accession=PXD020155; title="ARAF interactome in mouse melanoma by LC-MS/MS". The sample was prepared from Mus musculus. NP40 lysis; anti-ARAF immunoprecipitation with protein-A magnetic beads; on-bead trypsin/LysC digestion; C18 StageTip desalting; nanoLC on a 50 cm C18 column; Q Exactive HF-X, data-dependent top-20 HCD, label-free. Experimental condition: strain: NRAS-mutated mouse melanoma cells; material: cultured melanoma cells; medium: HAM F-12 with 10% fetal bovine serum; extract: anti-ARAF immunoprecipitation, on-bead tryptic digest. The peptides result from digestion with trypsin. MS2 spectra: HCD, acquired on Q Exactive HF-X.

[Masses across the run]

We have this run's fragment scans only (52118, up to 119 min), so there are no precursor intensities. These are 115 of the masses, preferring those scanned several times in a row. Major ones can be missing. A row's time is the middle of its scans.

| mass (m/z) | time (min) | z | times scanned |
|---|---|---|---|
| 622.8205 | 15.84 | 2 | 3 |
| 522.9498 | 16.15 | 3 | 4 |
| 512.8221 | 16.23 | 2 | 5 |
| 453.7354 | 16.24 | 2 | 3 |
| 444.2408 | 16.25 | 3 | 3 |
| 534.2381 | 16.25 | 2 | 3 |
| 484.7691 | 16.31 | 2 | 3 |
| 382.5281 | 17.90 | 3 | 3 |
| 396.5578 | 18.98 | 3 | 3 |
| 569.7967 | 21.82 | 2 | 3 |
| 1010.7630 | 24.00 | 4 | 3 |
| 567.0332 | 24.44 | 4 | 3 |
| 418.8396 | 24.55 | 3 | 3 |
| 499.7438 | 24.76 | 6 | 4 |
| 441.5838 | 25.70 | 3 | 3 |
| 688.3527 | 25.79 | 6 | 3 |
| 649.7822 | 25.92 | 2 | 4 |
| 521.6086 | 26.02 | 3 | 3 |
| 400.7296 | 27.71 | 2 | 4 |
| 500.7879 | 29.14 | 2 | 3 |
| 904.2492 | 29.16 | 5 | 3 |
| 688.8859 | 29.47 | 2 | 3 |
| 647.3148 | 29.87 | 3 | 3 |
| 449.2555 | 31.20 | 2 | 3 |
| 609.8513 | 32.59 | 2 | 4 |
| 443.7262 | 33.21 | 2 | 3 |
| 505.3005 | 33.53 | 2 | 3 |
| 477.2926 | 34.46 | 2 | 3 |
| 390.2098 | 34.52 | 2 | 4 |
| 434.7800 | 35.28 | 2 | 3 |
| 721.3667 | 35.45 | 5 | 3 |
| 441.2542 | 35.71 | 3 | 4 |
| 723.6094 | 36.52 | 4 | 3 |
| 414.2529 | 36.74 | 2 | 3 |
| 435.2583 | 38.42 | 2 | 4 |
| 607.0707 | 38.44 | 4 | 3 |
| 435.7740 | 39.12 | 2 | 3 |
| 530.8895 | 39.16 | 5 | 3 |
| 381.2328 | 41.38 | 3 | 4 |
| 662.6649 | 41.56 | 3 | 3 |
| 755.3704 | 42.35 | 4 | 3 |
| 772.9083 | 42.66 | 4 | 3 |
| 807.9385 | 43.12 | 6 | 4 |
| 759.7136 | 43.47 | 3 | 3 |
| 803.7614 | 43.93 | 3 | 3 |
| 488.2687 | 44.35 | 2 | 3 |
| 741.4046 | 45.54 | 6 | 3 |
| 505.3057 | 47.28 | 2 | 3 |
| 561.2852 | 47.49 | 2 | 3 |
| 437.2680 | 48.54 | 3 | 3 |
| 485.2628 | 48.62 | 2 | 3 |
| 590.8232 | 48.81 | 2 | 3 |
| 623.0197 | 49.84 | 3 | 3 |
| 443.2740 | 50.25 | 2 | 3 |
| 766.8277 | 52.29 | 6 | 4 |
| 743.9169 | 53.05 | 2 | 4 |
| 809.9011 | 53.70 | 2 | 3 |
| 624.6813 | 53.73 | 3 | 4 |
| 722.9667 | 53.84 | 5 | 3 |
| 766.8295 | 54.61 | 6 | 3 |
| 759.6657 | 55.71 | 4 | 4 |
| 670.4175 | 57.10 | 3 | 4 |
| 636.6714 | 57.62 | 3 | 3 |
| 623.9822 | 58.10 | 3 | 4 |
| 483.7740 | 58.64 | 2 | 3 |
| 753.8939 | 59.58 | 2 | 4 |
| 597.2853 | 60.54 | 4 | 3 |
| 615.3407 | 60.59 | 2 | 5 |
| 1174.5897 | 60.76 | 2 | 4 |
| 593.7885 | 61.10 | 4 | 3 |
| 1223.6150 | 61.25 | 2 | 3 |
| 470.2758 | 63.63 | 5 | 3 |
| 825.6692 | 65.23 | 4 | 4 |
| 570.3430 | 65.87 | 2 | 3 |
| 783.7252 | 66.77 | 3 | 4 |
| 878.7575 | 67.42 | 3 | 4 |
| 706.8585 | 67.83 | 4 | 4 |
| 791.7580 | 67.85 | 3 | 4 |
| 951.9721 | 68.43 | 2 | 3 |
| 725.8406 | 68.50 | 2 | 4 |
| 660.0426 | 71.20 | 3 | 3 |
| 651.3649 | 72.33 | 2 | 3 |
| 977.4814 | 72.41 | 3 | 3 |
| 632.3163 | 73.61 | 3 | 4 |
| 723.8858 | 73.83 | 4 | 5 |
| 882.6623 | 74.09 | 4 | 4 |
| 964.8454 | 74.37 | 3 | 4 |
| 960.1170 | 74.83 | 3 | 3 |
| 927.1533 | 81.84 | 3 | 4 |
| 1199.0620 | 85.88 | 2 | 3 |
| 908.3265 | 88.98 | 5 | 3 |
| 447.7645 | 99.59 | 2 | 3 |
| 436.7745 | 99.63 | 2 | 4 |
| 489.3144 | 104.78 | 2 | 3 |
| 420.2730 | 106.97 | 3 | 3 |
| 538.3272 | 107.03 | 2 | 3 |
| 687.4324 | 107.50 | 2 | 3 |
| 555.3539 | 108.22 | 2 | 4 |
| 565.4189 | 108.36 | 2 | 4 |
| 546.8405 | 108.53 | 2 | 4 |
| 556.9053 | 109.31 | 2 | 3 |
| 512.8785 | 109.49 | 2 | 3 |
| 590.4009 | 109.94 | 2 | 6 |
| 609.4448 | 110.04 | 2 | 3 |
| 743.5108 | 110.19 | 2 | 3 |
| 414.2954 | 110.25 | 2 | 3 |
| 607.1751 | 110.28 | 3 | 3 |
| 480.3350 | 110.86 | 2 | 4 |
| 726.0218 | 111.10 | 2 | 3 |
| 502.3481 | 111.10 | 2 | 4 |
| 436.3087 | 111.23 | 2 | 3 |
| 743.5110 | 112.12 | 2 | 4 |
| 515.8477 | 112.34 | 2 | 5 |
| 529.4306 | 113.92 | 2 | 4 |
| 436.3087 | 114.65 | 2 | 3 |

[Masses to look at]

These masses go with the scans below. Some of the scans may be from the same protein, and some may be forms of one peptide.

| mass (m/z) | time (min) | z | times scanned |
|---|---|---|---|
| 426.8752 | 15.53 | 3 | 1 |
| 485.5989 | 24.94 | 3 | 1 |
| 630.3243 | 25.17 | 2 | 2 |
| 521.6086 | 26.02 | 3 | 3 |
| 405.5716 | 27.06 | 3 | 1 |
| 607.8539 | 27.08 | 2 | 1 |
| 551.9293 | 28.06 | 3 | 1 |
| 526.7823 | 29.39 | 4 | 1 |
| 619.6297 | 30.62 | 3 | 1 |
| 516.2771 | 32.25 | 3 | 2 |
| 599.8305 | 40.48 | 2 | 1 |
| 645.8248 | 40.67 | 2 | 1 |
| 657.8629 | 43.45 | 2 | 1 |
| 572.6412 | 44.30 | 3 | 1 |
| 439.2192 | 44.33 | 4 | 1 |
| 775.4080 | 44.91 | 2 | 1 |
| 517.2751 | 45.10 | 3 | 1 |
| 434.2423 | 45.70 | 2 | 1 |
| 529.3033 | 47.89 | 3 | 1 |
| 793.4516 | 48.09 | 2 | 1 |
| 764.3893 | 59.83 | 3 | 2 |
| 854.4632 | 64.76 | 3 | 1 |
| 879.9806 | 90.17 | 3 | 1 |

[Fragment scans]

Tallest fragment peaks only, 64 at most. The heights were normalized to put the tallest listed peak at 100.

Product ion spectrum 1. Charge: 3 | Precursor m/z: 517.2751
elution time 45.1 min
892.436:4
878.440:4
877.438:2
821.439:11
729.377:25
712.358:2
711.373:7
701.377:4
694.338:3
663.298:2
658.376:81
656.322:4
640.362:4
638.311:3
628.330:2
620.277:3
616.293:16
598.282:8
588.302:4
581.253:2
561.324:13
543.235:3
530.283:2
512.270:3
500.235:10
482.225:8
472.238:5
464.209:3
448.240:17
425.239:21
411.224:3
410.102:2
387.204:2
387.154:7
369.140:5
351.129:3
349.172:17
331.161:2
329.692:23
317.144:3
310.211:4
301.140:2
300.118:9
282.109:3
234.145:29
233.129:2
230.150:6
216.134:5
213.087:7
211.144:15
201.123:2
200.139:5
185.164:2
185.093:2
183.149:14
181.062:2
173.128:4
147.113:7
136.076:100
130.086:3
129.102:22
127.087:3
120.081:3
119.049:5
Matched peaks: y(1) +K at 147.113; y(2) +S at 234.145; y(3) +D at 349.172; y(4) +V at 448.240; y(5) +L at 561.324; y(6) +P at 658.376; y(6)^2 at 329.692; y(7) +Y at 821.439; y(7)^2 at 411.224; b(2) +TK at 230.150; b(6) at 616.293; b(7) +I at 729.377; b(8) +Y at 892.436; y(1)-H2O at 129.102; y(1)-NH3 at 130.086; y(2)-H2O at 216.134; y(3)-H2O at 331.161; y(6)-H2O at 640.362; b(6)-H2O at 598.282; b(7)-H2O at 711.373; b(7)-NH3 at 712.358; a(6) at 588.302; internal SI-CO at 173.128; internal PL-CO at 183.149; internal PD-CO at 185.093; internal SI at 201.123; internal PL at 211.144; internal PD at 213.087; internal PDS-H2O at 282.109; internal PDS at 300.118; internal PLV at 310.211; internal PLVD at 425.239; internal PDSSI at 500.235; internal PLVDS at 512.270; internal PDSSIY at 663.298; immonium Y at 136.076
Candidate sequences:
  TKPDSSIYPLVDSK (secure, 99%)
Protein: Serine/arginine repetitive matrix protein 2 (Srrm2, Q8BTI8)

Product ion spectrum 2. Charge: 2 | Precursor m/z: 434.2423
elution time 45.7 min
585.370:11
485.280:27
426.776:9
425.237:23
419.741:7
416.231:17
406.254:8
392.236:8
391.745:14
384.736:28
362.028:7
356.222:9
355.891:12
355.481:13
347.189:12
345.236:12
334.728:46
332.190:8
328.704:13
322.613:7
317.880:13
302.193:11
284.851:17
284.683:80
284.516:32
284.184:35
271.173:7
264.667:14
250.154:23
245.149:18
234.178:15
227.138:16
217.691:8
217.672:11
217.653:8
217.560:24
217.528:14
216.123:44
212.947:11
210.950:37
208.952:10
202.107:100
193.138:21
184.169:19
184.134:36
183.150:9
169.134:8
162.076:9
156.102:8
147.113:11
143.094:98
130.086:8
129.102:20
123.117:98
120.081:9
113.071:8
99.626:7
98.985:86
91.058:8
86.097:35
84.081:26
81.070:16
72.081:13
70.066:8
Matched peaks: -
Candidate sequences: none found

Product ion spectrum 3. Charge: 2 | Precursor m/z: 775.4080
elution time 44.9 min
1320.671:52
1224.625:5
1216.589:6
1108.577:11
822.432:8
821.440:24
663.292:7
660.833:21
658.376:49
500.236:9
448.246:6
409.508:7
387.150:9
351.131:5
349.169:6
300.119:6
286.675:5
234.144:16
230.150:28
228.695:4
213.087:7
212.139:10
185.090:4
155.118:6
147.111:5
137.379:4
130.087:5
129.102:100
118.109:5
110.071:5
The same neutral mass as scan 1, in a different charge state and at about the same time. Shared peaks include that scan's b(2), y(1), y(2), y(3), y(4), y(6) and y(7).
Matched peaks: y(1) +K at 147.111; y(2) +S at 234.144; y(3) +D at 349.169; y(4) +V at 448.246; y(6) +PL at 658.376; y(7) +Y at 821.440; y(10) +SSI at 1108.577; y(12) +PD at 1320.671; y(12)^2 at 660.833; b(2) +TK at 230.150; y(1)-H2O at 129.102; y(1)-NH3 at 130.087; b(2)-H2O at 212.139; internal PD-CO at 185.090; internal PD at 213.087; internal PDS at 300.119; internal PDSS at 387.150; internal PDSSI at 500.236; internal PDSSIY at 663.292
Candidate sequences:
  TKPDSSIYPLVDSK (secure, 99%)
Protein: Serine/arginine repetitive matrix protein 2 (Srrm2, Q8BTI8)

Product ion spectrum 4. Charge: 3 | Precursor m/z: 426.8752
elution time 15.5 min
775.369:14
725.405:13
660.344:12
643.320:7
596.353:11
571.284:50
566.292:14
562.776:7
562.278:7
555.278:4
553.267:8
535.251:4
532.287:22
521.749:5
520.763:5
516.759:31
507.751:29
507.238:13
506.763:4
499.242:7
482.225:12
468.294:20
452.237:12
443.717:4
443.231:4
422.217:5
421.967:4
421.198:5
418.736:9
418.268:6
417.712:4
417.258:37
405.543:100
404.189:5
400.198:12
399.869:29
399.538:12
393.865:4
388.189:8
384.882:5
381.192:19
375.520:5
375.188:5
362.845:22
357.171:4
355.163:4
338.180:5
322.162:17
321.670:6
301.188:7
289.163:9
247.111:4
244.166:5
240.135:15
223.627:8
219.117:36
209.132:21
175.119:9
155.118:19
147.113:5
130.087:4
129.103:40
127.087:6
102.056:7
Matched peaks: y(1) +K at 147.113; y(4) +GGR at 417.258; y(4)^2 at 209.132; y(5) +D at 532.287; y(6) +Q at 660.344; y(7) +D at 775.369; y(7)^2 at 388.189; y(8)^2 +K at 452.237; y(9)^2 +E at 516.759; y(10)^2 +V at 566.292; b(2) +M[Oxidation]V at 247.111; y(1)-H2O at 129.103; y(1)-NH3 at 130.087; y(6)-NH3 at 643.320; y(6)-H2O^2 at 321.670; y(6)-NH3^2 at 322.162; y(8)-H2O^2 at 443.231; y(9)-H2O^2 at 507.751; b(5)-CH4SO at 555.278; a(2) at 219.117; precursor-CH4SO^3 at 405.543; precursor-NH3^3 at 421.198; immonium E at 102.056
Candidate sequences:
  M[Oxidation]VEKDQDGGRK (secure, 99%)
Protein: Small ribosomal subunit protein eS19 (Rps19, Q9CZX8)

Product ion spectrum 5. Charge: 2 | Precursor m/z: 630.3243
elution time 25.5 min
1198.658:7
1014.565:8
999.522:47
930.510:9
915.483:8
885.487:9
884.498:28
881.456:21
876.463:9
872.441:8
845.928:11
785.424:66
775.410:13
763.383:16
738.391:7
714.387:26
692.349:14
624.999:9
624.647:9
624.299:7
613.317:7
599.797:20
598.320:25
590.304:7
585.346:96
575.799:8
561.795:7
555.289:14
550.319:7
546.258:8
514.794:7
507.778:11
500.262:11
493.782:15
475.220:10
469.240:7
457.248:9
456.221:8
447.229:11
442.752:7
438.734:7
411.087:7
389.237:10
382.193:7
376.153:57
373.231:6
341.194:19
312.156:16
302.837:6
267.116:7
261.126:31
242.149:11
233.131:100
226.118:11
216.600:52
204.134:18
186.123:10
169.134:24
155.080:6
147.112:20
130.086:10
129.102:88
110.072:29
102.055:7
Matched peaks: y(1) +K at 147.112; y(5) at 585.346; y(6) +E at 714.387; y(7) +A at 785.424; y(8) +V at 884.498; y(8)^2 at 442.752; y(9) +D at 999.522; y(9)^2 at 500.262; b(2) +M[Oxidation]I at 261.126; b(3) +D at 376.153; b(4) +V at 475.220; b(5) +A at 546.258; y(1)-H2O at 129.102; y(1)-NH3 at 130.086; b(3)-CH4SO at 312.156; a(2) at 233.131; a(4) at 447.229; precursor-CH4SO^2 at 598.320; internal PG at 155.080; immonium E at 102.055
Candidate sequences:
  M[Oxidation]IDVAEPGQRK (secure, 99%)
Protein: Pumilio homolog 1 (Pum1, Q80U78)
Apparently also in the isolation window: KANIRNMSVIAHVDHGK (3+), giving y(2) at 204.134; y(3) at 341.194; y(4) at 456.221; y(5) at 555.289; y(6) at 692.349; y(7) at 763.383; y(8) at 876.463; b(8) at 915.483

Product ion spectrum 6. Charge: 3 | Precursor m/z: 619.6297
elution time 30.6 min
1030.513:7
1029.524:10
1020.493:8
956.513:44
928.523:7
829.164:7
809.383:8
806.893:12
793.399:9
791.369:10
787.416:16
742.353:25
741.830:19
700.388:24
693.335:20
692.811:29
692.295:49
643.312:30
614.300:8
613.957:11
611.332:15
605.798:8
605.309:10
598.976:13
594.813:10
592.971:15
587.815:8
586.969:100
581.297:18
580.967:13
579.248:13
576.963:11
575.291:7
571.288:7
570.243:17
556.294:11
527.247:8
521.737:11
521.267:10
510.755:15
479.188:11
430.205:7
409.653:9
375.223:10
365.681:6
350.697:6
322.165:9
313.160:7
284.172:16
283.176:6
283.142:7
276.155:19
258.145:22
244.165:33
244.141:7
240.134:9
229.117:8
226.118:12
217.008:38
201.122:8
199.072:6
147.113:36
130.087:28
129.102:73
Matched peaks: y(1) +K at 147.113; y(2) +E at 276.155; y(3) +V at 375.223; y(6) +PEV at 700.388; y(6)^2 at 350.697; y(7) +S at 787.416; b(4)^2 at 244.141; b(8)^2 at 479.188; b(10)^2 +LS at 579.248; b(12)^2 +PE at 692.295; b(13)^2 +V at 741.830; b(14)^2 +V at 791.369; y(1)-H2O at 129.102; y(1)-NH3 at 130.087; y(2)-H2O at 258.145; b(3)-H2O at 313.160; b(5)-H2O at 556.294; b(6)-H3PO4^2 at 322.165; b(7)-H3PO4^2 at 365.681; b(8)-H3PO4^2 at 430.205; b(10)-H2O^2 at 570.243; b(12)-H3PO4^2 at 643.312; b(15)-H3PO4^2 at 806.893; precursor-H3PO4^3 at 586.969; precursor-NH3^3 at 613.957; internal LS at 201.122; internal EV at 229.117
Candidate sequences:
  SSRRSS[Phospho]SELSPEVVEK (outside chance, 30%)
  SSRRS[Phospho]SSELSPEVVEK (outside chance, 25%)
  SS[Phospho]RRSSSELSPEVVEK (outside chance, 25%)
  S[Phospho]SRRSSSELSPEVVEK (outside chance, 10%)
Protein: Serine/arginine repetitive matrix protein 2 (Srrm2, Q8BTI8)

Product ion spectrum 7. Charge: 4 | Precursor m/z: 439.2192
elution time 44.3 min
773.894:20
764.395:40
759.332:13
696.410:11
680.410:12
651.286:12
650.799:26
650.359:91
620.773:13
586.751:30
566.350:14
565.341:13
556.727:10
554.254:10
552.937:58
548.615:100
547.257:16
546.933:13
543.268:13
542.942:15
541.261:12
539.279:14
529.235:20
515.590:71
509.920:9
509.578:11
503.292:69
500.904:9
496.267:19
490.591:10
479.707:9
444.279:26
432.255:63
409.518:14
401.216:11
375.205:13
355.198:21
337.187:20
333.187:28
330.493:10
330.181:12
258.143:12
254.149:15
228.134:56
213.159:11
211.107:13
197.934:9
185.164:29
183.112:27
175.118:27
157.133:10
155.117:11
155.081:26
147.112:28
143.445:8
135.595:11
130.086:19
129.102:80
Matched peaks: y(1) +R at 175.118; y(7)^2 at 479.707; y(8)^2 +V at 529.235; y(9)^2 +D at 586.751; y(10)^2 +K at 650.799; y(12)^3 +TV at 500.904; y(14)^3 +GV at 552.937; b(2) +PG at 155.081; b(3) +V at 254.149; b(4) +T at 355.198; b(4)-H2O at 337.187
Candidate sequences:
  PGVTVKDVNQQEFVR + a calcium ion in place of two protons (+37.947 Da) (site open) (probable, 90%)
Protein: Small ribosomal subunit protein eS19 (Rps19, Q9CZX8)

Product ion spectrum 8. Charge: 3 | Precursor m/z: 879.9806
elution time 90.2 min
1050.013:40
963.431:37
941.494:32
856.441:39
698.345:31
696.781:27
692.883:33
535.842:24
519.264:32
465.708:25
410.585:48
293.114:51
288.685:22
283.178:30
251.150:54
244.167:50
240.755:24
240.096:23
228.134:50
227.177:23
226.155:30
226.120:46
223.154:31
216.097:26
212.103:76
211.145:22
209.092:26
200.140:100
Matched peaks: -
Candidate sequences: unassigned

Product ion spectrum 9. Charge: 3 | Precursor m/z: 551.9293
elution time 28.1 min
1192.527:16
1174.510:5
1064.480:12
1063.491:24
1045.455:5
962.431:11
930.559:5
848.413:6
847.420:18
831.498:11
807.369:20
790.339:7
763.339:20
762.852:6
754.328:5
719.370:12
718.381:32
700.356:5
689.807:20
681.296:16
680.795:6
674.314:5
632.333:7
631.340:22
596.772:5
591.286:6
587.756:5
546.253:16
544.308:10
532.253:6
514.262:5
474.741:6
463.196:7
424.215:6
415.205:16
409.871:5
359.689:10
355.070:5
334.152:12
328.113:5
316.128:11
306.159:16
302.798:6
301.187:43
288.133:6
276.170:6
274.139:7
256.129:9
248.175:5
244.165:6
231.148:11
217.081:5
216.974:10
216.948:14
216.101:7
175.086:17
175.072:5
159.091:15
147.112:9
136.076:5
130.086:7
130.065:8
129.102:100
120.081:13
Matched peaks: y(1) +K at 147.112; y(2) +P at 244.165; y(3) +G at 301.187; y(5) +KD at 544.308; y(6) +S at 631.340; y(7) +S at 718.381; y(7)^2 at 359.689; y(8) +E at 847.420; y(8)^2 at 424.215; y(9) +D at 962.431; y(10) +T at 1063.491; y(10)^2 at 532.253; y(11) +E at 1192.527; y(11)^2 at 596.772; y(12)^2 +W at 689.807; y(13)^2 +F at 763.339; b(2) +KF at 276.170; b(4) +WE at 591.286; b(6) +TD at 807.369; b(13)^2 at 754.328; y(1)-H2O at 129.102; y(1)-NH3 at 130.086; y(7)-H2O at 700.356; y(8)-H2O^2 at 415.205; y(11)-H2O at 1174.510; y(11)-H2O^2 at 587.756; y(12)-H2O^2 at 680.795; y(12)-NH3^2 at 681.296; b(6)-NH3 at 790.339; a(2) at 248.175; precursor-NH3^3 at 546.253; internal SS at 175.072; internal TD at 217.081; internal WE-CO at 288.133; internal FW-CO at 306.159; internal WE at 316.128; internal FW at 334.152; internal FWE at 463.196; immonium F at 120.081; immonium W at 159.091
Candidate sequences:
  KFWETDESSKDGPK (secure, 99%)
Protein: Pumilio homolog 1 (Pum1, Q80U78)

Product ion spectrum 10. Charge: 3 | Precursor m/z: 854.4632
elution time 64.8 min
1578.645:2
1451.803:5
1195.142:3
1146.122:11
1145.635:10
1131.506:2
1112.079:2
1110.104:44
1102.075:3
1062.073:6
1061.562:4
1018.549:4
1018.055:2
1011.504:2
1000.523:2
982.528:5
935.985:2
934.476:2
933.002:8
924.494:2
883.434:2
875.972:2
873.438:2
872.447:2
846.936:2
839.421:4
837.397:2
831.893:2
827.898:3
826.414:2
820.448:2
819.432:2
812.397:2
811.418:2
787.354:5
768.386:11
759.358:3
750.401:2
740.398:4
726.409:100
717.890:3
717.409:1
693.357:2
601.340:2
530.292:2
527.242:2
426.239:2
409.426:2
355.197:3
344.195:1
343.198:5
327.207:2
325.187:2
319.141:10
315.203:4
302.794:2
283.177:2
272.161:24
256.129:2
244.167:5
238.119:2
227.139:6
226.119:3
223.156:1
Matched peaks: y(6) at 601.340; y(15) at 1451.803; y(15)^2 at 726.409; y(17)^2 +AD at 819.432; y(18)^2 +L at 875.972; y(19)^2 +N at 933.002; y(20)^2 +V at 982.528; y(21)^2 +A at 1018.055; y(22)^2 +S at 1061.562; y(23)^2 +P at 1110.104; y(24)^2 +A at 1145.635; y(25)^2 +V at 1195.142; b(3) +TAV at 272.161; b(4) +A at 343.198; b(9) at 811.418; y(15)-H2O^2 at 717.409; y(15)-NH3^2 at 717.890; y(19)-NH3^2 at 924.494; b(4)-H2O at 325.187; a(3) at 244.167; a(4) at 315.203; internal APS-H2O at 238.119; internal APS at 256.129; internal VAPS at 355.197; y(21)^2 13C at 1018.549; y(22)^2 13C at 1062.073
Candidate sequences:
  TAVAPSAVNLADPRTPAASAVNLAGAR (probable, 90%)
Protein: Serine/arginine repetitive matrix protein 2 (Srrm2, Q8BTI8)

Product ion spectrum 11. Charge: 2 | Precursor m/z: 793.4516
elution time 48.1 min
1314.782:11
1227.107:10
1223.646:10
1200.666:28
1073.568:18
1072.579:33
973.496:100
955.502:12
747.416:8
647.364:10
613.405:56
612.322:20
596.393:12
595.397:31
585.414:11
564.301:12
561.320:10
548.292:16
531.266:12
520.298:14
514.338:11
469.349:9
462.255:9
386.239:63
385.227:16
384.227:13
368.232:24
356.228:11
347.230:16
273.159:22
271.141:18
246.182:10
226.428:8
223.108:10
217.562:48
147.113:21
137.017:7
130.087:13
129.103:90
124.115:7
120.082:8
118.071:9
Matched peaks: y(1) +K at 147.113; y(2) +V at 246.182; y(3) +T at 347.230; y(4) +D at 462.255; y(5) +V at 561.320; y(6) +W at 747.416; y(8) +PE at 973.496; y(9) +V at 1072.579; y(10) +K at 1200.666; b(3) +SGK at 273.159; b(4) +L at 386.239; b(5) +K at 514.338; b(6) +V at 613.405; y(1)-H2O at 129.103; y(1)-NH3 at 130.087; y(8)-H2O at 955.502; b(4)-H2O at 368.232; b(6)-H2O at 595.397; a(6) at 585.414; internal KLKV at 469.349
Candidate sequences:
  SGKLKVPEWVDTVK (secure, 99%)
Protein: Small ribosomal subunit protein eS19 (Rps19, Q9CZX8)

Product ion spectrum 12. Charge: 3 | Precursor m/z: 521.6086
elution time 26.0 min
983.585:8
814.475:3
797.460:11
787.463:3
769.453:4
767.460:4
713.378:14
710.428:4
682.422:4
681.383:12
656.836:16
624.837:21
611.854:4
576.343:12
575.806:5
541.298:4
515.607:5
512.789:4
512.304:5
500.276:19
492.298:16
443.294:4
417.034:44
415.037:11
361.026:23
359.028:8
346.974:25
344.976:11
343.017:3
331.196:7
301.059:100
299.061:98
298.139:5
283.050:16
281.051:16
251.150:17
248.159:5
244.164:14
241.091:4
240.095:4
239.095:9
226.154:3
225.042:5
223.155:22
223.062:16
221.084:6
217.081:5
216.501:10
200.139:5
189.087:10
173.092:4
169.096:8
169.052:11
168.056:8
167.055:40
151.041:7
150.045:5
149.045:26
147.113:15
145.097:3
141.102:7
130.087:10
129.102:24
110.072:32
Matched peaks: y(1) +K at 147.113; y(2) +T at 248.159; y(13)^2 at 656.836; y(14)^2 +L at 713.378; b(2) +HL at 251.150; b(10)^2 at 512.789; b(11)^2 +G at 541.298; y(1)-H2O at 129.102; y(1)-NH3 at 130.087; y(3)-CH4SO at 331.196; y(13)-CH4SO^2 at 624.837; y(14)-CH4SO^2 at 681.383; b(12)-H2O^2 at 575.806; a(2) at 223.155; precursor-CH4SO^3 at 500.276; precursor-H2O^3 at 515.607; immonium H at 110.072
Candidate sequences:
  HLYLRGGAGVGSM[Oxidation]TK (probable, 90%)
Protein: Small ribosomal subunit protein eS19 (Rps19, Q9CZX8)

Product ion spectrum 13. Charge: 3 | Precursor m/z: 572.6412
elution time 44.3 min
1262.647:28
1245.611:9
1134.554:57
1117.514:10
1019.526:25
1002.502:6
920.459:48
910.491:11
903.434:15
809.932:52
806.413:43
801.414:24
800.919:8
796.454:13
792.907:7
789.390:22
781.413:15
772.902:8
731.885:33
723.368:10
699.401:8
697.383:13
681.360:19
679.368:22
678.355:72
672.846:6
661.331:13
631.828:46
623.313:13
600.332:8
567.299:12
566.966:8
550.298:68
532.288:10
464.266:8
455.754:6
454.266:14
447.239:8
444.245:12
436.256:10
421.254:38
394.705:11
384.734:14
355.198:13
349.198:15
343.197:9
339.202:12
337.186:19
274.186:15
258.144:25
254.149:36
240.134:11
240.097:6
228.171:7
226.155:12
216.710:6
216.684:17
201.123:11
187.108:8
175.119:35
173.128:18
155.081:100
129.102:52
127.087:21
Against scan 7, the neutral mass is about 37.95 Da lighter. Shared peaks include that scan's b(2), b(3), b(4) and y(1). Shifted by that mass, divided by the ion's charge: that scan's y(10)^2 to 631.828.
Matched peaks: y(1) +R at 175.119; y(2) +V at 274.186; y(3) +F at 421.254; y(4) +E at 550.298; y(5) +Q at 678.355; y(6) +Q at 806.413; y(7) +N at 920.459; y(8) +V at 1019.526; y(9) +D at 1134.554; y(10) +K at 1262.647; y(10)^2 at 631.828; y(11)^2 +V at 681.360; y(12)^2 +T at 731.885; y(13)^2 +V at 781.413; y(14)^2 +G at 809.932; b(2) +PG at 155.081; b(3) +V at 254.149; b(4) +T at 355.198; b(5) +V at 454.266; b(7) +KD at 697.383; b(7)^2 at 349.198; b(8) +V at 796.454; b(9) +N at 910.491; b(9)^2 at 455.754; y(4)-H2O at 532.288; y(5)-NH3 at 661.331; y(6)-NH3 at 789.390; y(6)-H2O^2 at 394.705; y(7)-NH3 at 903.434; y(8)-NH3 at 1002.502; y(9)-NH3 at 1117.514; y(10)-NH3 at 1245.611; y(10)-NH3^2 at 623.313; y(11)-NH3^2 at 672.846; y(12)-NH3^2 at 723.368; y(13)-NH3^2 at 772.902; y(14)-H2O^2 at 800.919; y(14)-NH3^2 at 801.414; b(4)-H2O at 337.186; b(5)-H2O at 436.256; b(9)-NH3^2 at 447.239; a(2) at 127.087; a(3) at 226.155; precursor-NH3^3 at 566.966; internal VT-CO at 173.128; internal VT at 201.123; internal VK at 228.171; internal GVT-H2O at 240.134; internal GVT at 258.144; internal VKD at 343.197; internal TVKD at 444.245; precursor-NH3^3 13C at 567.299
Candidate sequences:
  PGVTVKDVNQQEFVR (secure, 99%)
Protein: Small ribosomal subunit protein eS19 (Rps19, Q9CZX8)

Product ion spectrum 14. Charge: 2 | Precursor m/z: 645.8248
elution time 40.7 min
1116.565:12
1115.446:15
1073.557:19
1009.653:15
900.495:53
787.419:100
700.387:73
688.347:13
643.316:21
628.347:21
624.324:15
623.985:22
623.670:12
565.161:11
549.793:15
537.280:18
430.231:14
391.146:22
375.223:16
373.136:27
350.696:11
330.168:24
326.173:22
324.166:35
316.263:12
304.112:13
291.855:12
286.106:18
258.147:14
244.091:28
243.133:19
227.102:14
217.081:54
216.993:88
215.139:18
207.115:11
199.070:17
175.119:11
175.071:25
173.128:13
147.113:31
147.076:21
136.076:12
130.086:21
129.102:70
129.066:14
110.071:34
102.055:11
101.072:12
Matched peaks: y(1) +K at 147.113; y(3) +VE at 375.223; y(6) +PEV at 700.387; y(6)^2 at 350.696; y(7) +S at 787.419; y(8) +L at 900.495; y(10) +SE at 1116.565; b(2) +SS at 175.071; b(4) +SE at 391.146; y(1)-H2O at 129.102; y(1)-NH3 at 130.086; y(2)-H2O at 258.147; y(10)-H2O^2 at 549.793; b(3)-H2O at 244.091; b(4)-H2O at 373.136; a(2) at 147.076; internal SSE at 304.112; internal PEV at 326.173; immonium E at 102.055
Candidate sequences:
  SSSELSPEVVEK (secure, 99%)
Protein: Serine/arginine repetitive matrix protein 2 (Srrm2, Q8BTI8)

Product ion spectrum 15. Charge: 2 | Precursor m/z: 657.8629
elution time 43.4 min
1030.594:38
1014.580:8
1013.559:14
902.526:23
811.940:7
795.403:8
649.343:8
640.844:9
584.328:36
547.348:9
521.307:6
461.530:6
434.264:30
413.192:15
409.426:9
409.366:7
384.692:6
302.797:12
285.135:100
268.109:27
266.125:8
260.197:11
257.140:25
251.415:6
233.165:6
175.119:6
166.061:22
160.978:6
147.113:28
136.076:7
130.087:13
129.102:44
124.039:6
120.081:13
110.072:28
Matched peaks: y(1) +K at 147.113; y(2) +L at 260.197; y(4) +SS at 434.264; y(5) +L at 547.348; y(8) +NQL at 902.526; y(9) +Q at 1030.594; y(10)^2 +H at 584.328; b(2) +FH at 285.135; b(3) +Q at 413.192; b(6)^2 +NQL at 384.692; y(1)-H2O at 129.102; y(1)-NH3 at 130.087; y(9)-NH3 at 1013.559; a(2) at 257.140; precursor-NH3^2 at 649.343; internal HQ at 266.125; immonium H at 110.072; immonium F at 120.081
Candidate sequences:
  FHQNQLLSSLK (secure, 99%)
Protein: mRNA decay activator protein ZFP36L1 (Zfp36l1, P23950)

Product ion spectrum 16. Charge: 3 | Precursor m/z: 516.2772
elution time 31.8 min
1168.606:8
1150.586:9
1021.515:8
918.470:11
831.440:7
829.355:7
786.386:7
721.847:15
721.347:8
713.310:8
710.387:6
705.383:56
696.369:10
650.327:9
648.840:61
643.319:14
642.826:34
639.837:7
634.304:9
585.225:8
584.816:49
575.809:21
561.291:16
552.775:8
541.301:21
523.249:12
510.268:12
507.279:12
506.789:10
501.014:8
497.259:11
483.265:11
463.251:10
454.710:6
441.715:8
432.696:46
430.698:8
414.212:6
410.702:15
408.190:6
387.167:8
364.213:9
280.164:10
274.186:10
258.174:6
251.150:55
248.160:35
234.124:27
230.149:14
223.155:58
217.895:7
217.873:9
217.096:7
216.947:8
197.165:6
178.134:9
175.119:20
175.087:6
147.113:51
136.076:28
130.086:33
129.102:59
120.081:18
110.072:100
Relative to scan 12, this peptide measures about 15.99 Da lighter. Recurring here: scan 12's b(2), b(11)^2, y(1) and y(2). Shifted by that mass, divided by the ion's charge: that scan's y(13)^2 to 648.840, y(14)^2 to 705.383.
Matched peaks: y(1) +K at 147.113; y(2) +T at 248.160; y(5) +GSM at 523.249; y(13)^2 at 648.840; y(14)^2 +L at 705.383; b(2) +HL at 251.150; b(3) +Y at 414.212; b(9)^2 at 463.251; b(11)^2 +VG at 541.301; b(12) +S at 1168.606; b(12)^2 at 584.816; b(13)^2 +M at 650.327; y(1)-H2O at 129.102; y(1)-NH3 at 130.086; y(2)-H2O at 230.149; y(13)-H2O^2 at 639.837; y(14)-H2O^2 at 696.369; b(12)-H2O^2 at 575.809; a(2) at 223.155; precursor-H2O^3 at 510.268; immonium H at 110.072; immonium Y at 136.076
Candidate sequences:
  HLYLRGGAGVGSMTK (secure, 99%)
Protein: Small ribosomal subunit protein eS19 (Rps19, Q9CZX8)

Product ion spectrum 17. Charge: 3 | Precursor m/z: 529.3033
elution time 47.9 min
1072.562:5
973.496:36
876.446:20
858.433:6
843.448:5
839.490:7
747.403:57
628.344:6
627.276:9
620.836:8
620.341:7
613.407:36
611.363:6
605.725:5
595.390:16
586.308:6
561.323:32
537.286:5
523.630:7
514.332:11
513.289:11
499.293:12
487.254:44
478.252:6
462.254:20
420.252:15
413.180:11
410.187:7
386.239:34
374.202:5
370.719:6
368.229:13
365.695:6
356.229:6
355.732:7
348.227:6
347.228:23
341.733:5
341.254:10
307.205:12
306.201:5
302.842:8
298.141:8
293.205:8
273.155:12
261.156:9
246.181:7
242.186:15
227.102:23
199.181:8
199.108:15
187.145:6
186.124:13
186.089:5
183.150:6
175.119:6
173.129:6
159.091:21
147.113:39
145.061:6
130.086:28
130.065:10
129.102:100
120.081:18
The same neutral mass as scan 11, at another charge and at about the same time. The peaks in common include scan 11's y(1), y(2), y(3), y(4), y(5), y(6), y(8) and y(9).
Matched peaks: y(1) +K at 147.113; y(2) +V at 246.181; y(3) +T at 347.228; y(4) +D at 462.254; y(5) +V at 561.323; y(6) +W at 747.403; y(6)^2 at 374.202; y(7) +E at 876.446; y(8) +P at 973.496; y(8)^2 at 487.254; y(9) +V at 1072.562; b(2) +SG at 145.061; b(3) +K at 273.155; b(4) +L at 386.239; b(5) +K at 514.332; b(6) +V at 613.407; b(6)^2 at 307.205; b(7)^2 +P at 355.732; b(8) +E at 839.490; b(8)^2 at 420.252; b(9)^2 +W at 513.289; b(11)^2 +VD at 620.341; y(1)-H2O at 129.102; y(1)-NH3 at 130.086; y(6)-NH3^2 at 365.695; y(7)-H2O at 858.433; y(8)-H2O^2 at 478.252; b(4)-H2O at 368.229; b(6)-H2O at 595.390; precursor-NH3^3 at 523.630; internal GK at 186.124; internal PE-CO at 199.108; internal PE at 227.102; internal KL at 242.186; internal LKV at 341.254; internal PEW at 413.180; internal PEWVD at 627.276; immonium W at 159.091
Candidate sequences:
  SGKLKVPEWVDTVK (secure, 99%)
Protein: Small ribosomal subunit protein eS19 (Rps19, Q9CZX8)

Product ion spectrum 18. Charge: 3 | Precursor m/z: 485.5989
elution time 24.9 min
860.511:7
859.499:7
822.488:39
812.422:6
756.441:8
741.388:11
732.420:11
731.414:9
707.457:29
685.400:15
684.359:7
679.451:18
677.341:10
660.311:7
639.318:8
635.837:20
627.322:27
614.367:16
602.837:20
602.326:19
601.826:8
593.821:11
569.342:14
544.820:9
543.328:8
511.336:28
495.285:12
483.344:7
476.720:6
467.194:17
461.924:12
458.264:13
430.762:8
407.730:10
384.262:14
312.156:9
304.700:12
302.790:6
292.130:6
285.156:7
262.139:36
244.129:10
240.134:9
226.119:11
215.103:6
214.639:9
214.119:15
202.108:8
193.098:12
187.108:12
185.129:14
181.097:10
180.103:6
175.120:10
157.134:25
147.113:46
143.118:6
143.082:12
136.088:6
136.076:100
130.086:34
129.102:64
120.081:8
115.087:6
Matched peaks: y(1) +R at 175.120; y(3)^2 +RP at 214.639; y(7)^2 at 407.730; y(12)^2 at 635.837; y(13)^3 +L at 461.924; b(2) +AL at 185.129; y(12)-NH3^2 at 627.322; a(2) at 157.134
Candidate sequences:
  ALAGGRDLSADRPR (probable, 90%)
Protein: mRNA decay activator protein ZFP36L1 (Zfp36l1, P23950)

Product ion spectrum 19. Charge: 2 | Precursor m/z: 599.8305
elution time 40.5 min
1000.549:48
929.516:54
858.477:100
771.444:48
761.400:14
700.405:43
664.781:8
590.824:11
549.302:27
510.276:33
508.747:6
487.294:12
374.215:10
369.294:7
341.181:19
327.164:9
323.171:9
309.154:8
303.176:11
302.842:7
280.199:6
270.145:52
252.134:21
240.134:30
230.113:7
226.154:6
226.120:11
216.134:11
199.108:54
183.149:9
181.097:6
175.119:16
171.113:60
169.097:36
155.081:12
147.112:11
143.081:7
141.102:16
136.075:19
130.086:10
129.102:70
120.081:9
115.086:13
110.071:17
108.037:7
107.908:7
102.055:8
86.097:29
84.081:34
Matched peaks: y(1) +R at 175.119; y(3) +GA at 303.176; y(4) +A at 374.215; y(5) +L at 487.294; y(7) +VN at 700.405; y(8) +A at 771.444; y(9) +S at 858.477; y(10) +A at 929.516; y(11) +A at 1000.549; y(12)^2 +P at 549.302; b(2) +TP at 199.108; b(3) +A at 270.145; b(4) +A at 341.181; b(2)-H2O at 181.097; b(3)-H2O at 252.134; b(4)-H2O at 323.171; a(2) at 171.113; precursor-H2O^2 at 590.824; internal AA-CO at 115.086; internal PA-CO at 141.102; internal AA at 143.081; internal PA at 169.097; internal AAS at 230.113; internal PAA at 240.134; internal PAAS at 327.164; immonium L/I at 86.097
Candidate sequences:
  TPAASAVNLAGAR (secure, 99%)
Protein: Serine/arginine repetitive matrix protein 2 (Srrm2, Q8BTI8)

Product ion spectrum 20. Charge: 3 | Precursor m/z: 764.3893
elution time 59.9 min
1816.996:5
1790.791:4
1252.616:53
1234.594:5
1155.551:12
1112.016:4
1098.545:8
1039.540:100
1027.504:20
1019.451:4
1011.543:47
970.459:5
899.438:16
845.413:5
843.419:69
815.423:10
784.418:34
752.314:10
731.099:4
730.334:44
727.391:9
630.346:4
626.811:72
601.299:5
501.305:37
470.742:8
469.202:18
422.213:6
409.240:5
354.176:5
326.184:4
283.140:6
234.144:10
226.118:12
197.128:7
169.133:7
Matched peaks: y(2) +SK at 234.144; y(5) +PGL at 501.305; y(6) +E at 630.346; y(7) +P at 727.391; y(8) +G at 784.418; y(9) +D at 899.438; y(11) +GA at 1027.504; y(12) +A at 1098.545; y(13) +G at 1155.551; y(14) +P at 1252.616; y(14)^2 at 626.811; b(5) at 601.299; b(6) +E at 730.334; b(7) +L at 843.419; b(7)^2 at 422.213; b(8)^2 +P at 470.742; b(9) +V at 1039.540; y(14)-H2O at 1234.594; a(7) at 815.423; a(9) at 1011.543; internal PV-CO at 169.133; internal PV at 197.128; internal PGA at 226.118; internal PGAG at 283.140; internal PGAGA at 354.176; internal PGAGAD at 469.202
Candidate sequences:
  RESEVELPVPGAGADGPEPGLSK (secure, 99%)
Protein: RNA binding protein fox-1 homolog 2 (Rbfox2, Q8BP71)

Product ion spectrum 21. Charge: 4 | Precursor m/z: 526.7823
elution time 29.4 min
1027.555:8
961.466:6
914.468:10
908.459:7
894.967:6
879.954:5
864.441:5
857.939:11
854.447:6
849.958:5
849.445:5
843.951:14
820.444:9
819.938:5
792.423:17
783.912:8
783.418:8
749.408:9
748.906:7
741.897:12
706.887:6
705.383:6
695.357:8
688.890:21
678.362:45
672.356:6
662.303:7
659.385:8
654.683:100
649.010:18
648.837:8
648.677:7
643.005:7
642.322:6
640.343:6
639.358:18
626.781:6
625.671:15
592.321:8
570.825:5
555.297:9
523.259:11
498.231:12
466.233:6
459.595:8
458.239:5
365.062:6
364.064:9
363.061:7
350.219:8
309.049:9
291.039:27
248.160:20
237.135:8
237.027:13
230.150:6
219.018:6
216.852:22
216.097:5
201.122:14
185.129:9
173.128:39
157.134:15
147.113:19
Compared with scan 16, this peptide measures about 557.29 Da heavier. The peaks in common include that scan's y(1), y(2), y(5), y(13)^2 and y(14)^2. Moved by the same mass, divided by the ion's charge: that scan's b(9)^2 to 741.897 (b(15)^2 here), b(11)^2 to 819.938 (b(17)^2 here).
Matched peaks: y(1) +K at 147.113; y(2) +T at 248.160; y(4) +SM at 466.233; y(5) +G at 523.259; y(13)^2 at 648.837; y(14)^2 +L at 705.383; y(18)^3 at 625.671; y(19)^3 +S at 654.683; y(20)^3 +A at 678.362; b(7) at 695.357; b(15)^2 at 741.897; b(17)^2 +VG at 819.938; y(2)-H2O at 230.150; b(18)-H2O^2 at 854.447; b(17)^2 13C at 820.444
Candidate sequences:
  AASTARHLYLRGGAGVGSMTK (secure, 99%)
Protein: Small ribosomal subunit protein eS19 (Rps19, Q9CZX8)

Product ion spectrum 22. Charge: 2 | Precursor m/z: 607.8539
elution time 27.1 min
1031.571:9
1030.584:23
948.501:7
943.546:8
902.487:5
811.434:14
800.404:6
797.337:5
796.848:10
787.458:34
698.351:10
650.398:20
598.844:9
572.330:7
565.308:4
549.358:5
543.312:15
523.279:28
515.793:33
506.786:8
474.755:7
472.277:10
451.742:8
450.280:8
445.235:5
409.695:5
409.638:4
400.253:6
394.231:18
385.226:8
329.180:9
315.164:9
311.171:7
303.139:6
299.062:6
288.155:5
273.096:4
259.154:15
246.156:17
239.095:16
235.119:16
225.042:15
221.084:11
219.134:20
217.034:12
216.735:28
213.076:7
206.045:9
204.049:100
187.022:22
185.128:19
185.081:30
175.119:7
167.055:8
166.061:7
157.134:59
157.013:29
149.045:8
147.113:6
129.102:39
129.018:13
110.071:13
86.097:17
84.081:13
Matched peaks: y(1) +K at 147.113; y(3) +RF at 450.280; y(5) +TV at 650.398; y(6) +H at 787.458; y(6)^2 at 394.231; y(8) +GV at 943.546; y(8)^2 at 472.277; y(9) +S at 1030.584; y(9)^2 at 515.793; y(10)^2 +I at 572.330; b(2) +AI at 185.128; b(4) +SG at 329.180; b(6) +VH at 565.308; y(1)-H2O at 129.102; y(6)-H2O^2 at 385.226; y(9)-H2O^2 at 506.786; b(4)-H2O at 311.171; a(2) at 157.134; precursor-H2O^2 at 598.844; immonium K-NH3 at 84.081; immonium L/I at 86.097; immonium H at 110.071
Candidate sequences:
  AISGVHTVRFK (secure, 99%)
Protein: Eukaryotic translation initiation factor 2 subunit 3, X-linked (Eif2s3x, Q9Z0N1) (or a close relative)

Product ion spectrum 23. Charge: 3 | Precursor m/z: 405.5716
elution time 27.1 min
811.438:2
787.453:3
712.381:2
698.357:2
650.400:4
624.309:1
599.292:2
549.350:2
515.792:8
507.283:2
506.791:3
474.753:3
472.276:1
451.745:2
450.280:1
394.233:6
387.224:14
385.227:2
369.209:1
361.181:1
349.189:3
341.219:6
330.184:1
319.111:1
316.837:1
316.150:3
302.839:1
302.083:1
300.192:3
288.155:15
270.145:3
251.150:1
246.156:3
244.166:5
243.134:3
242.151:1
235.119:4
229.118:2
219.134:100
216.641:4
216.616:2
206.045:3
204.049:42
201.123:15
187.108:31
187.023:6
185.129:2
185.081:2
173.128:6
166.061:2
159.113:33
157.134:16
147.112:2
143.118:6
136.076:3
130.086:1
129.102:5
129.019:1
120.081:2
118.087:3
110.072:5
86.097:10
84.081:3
Same neutral mass as scan 22, in a different charge state and at about the same time. The peaks in common include that scan's b(2), y(1), y(3), y(5), y(6), y(6)^2, y(8)^2 and y(9)^2.
Matched peaks: y(1) +K at 147.112; y(3) +RF at 450.280; y(4) +V at 549.350; y(5) +T at 650.400; y(6) +H at 787.453; y(6)^2 at 394.233; y(8)^2 +GV at 472.276; y(9)^2 +S at 515.792; b(2) +AI at 185.129; y(1)-H2O at 129.102; y(1)-NH3 at 130.086; y(6)-H2O^2 at 385.227; y(9)-H2O^2 at 506.791; y(9)-NH3^2 at 507.283; a(2) at 157.134; a(3) at 244.166; immonium K-NH3 at 84.081; immonium L/I at 86.097; immonium H at 110.072; immonium F at 120.081
Candidate sequences:
  AISGVHTVRFK (secure, 99%)
Protein: Eukaryotic translation initiation factor 2 subunit 3, X-linked (Eif2s3x, Q9Z0N1) (or a close relative)
Apparently also in the isolation window: GIPHLVTHDAR (3+), giving y(2) at 246.156; y(3) at 361.181; y(5) at 599.292; y(6) at 698.357; y(7) at 811.438

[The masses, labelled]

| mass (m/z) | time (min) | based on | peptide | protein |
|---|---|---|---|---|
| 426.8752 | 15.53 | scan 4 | M[Oxidation]VEKDQDGGRK | Rps19 |
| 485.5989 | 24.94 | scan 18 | ALAGGRDLSADRPR | Zfp36l1 |
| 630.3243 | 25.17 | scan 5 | M[Oxidation]IDVAEPGQRK | Pum1 |
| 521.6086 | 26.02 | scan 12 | HLYLRGGAGVGSM[Oxidation]TK | Rps19 |
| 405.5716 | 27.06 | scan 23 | AISGVHTVRFK | Eif2s3x (or a close relative) |
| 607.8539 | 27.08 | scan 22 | AISGVHTVRFK | Eif2s3x (or a close relative) |
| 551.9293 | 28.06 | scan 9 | KFWETDESSKDGPK | Pum1 |
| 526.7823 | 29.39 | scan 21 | AASTARHLYLRGGAGVGSMTK | Rps19 |
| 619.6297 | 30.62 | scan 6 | SSRRSS[Phospho]SELSPEVVEK (site uncertain) | Srrm2 |
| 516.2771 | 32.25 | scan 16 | HLYLRGGAGVGSMTK | Rps19 |
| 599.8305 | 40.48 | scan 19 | TPAASAVNLAGAR | Srrm2 |
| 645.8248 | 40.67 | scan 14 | SSSELSPEVVEK | Srrm2 |
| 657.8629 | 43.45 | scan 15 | FHQNQLLSSLK | Zfp36l1 |
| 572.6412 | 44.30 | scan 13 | PGVTVKDVNQQEFVR | Rps19 |
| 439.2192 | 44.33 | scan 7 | PGVTVKDVNQQEFVR and a calcium ion in place of two protons (+37.947 Da), position not fixed by the fragments | Rps19 |
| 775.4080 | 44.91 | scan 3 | TKPDSSIYPLVDSK | Srrm2 |
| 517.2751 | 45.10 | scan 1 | TKPDSSIYPLVDSK | Srrm2 |
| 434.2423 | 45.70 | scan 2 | unknown | - |
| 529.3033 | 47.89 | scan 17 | SGKLKVPEWVDTVK | Rps19 |
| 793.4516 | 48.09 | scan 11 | SGKLKVPEWVDTVK | Rps19 |
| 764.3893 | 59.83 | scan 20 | RESEVELPVPGAGADGPEPGLSK | Rbfox2 |
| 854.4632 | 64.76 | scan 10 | TAVAPSAVNLADPRTPAASAVNLAGAR | Srrm2 |
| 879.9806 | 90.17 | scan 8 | unknown | - |

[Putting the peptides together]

- Scans 1, 3, 6, 10, 14 and 19: 5 peptides of Serine/arginine repetitive matrix protein 2 (Srrm2, Q8BTI8). These scans cover residues 1103-1116, 1334-1349 and 2227-2253 of its 2703 residues.
- Scans 4, 7, 11, 12, 13, 16, 17 and 21: 5 peptides of Small ribosomal subunit protein eS19 (Rps19, Q9CZX8). These scans cover residues 2-16, 25-38, 57-77 and 112-122 of its 145 residues.
- Scans 5 and 9: 2 peptides of Pumilio homolog 1 (Pum1, Q80U78). These scans cover residues 151-164 and 1131-1141 of its 1189 residues.
- Scans 15 and 18: 2 peptides of mRNA decay activator protein ZFP36L1 (Zfp36l1, P23950). These scans cover residues 62-72 and 184-197 of its 338 residues.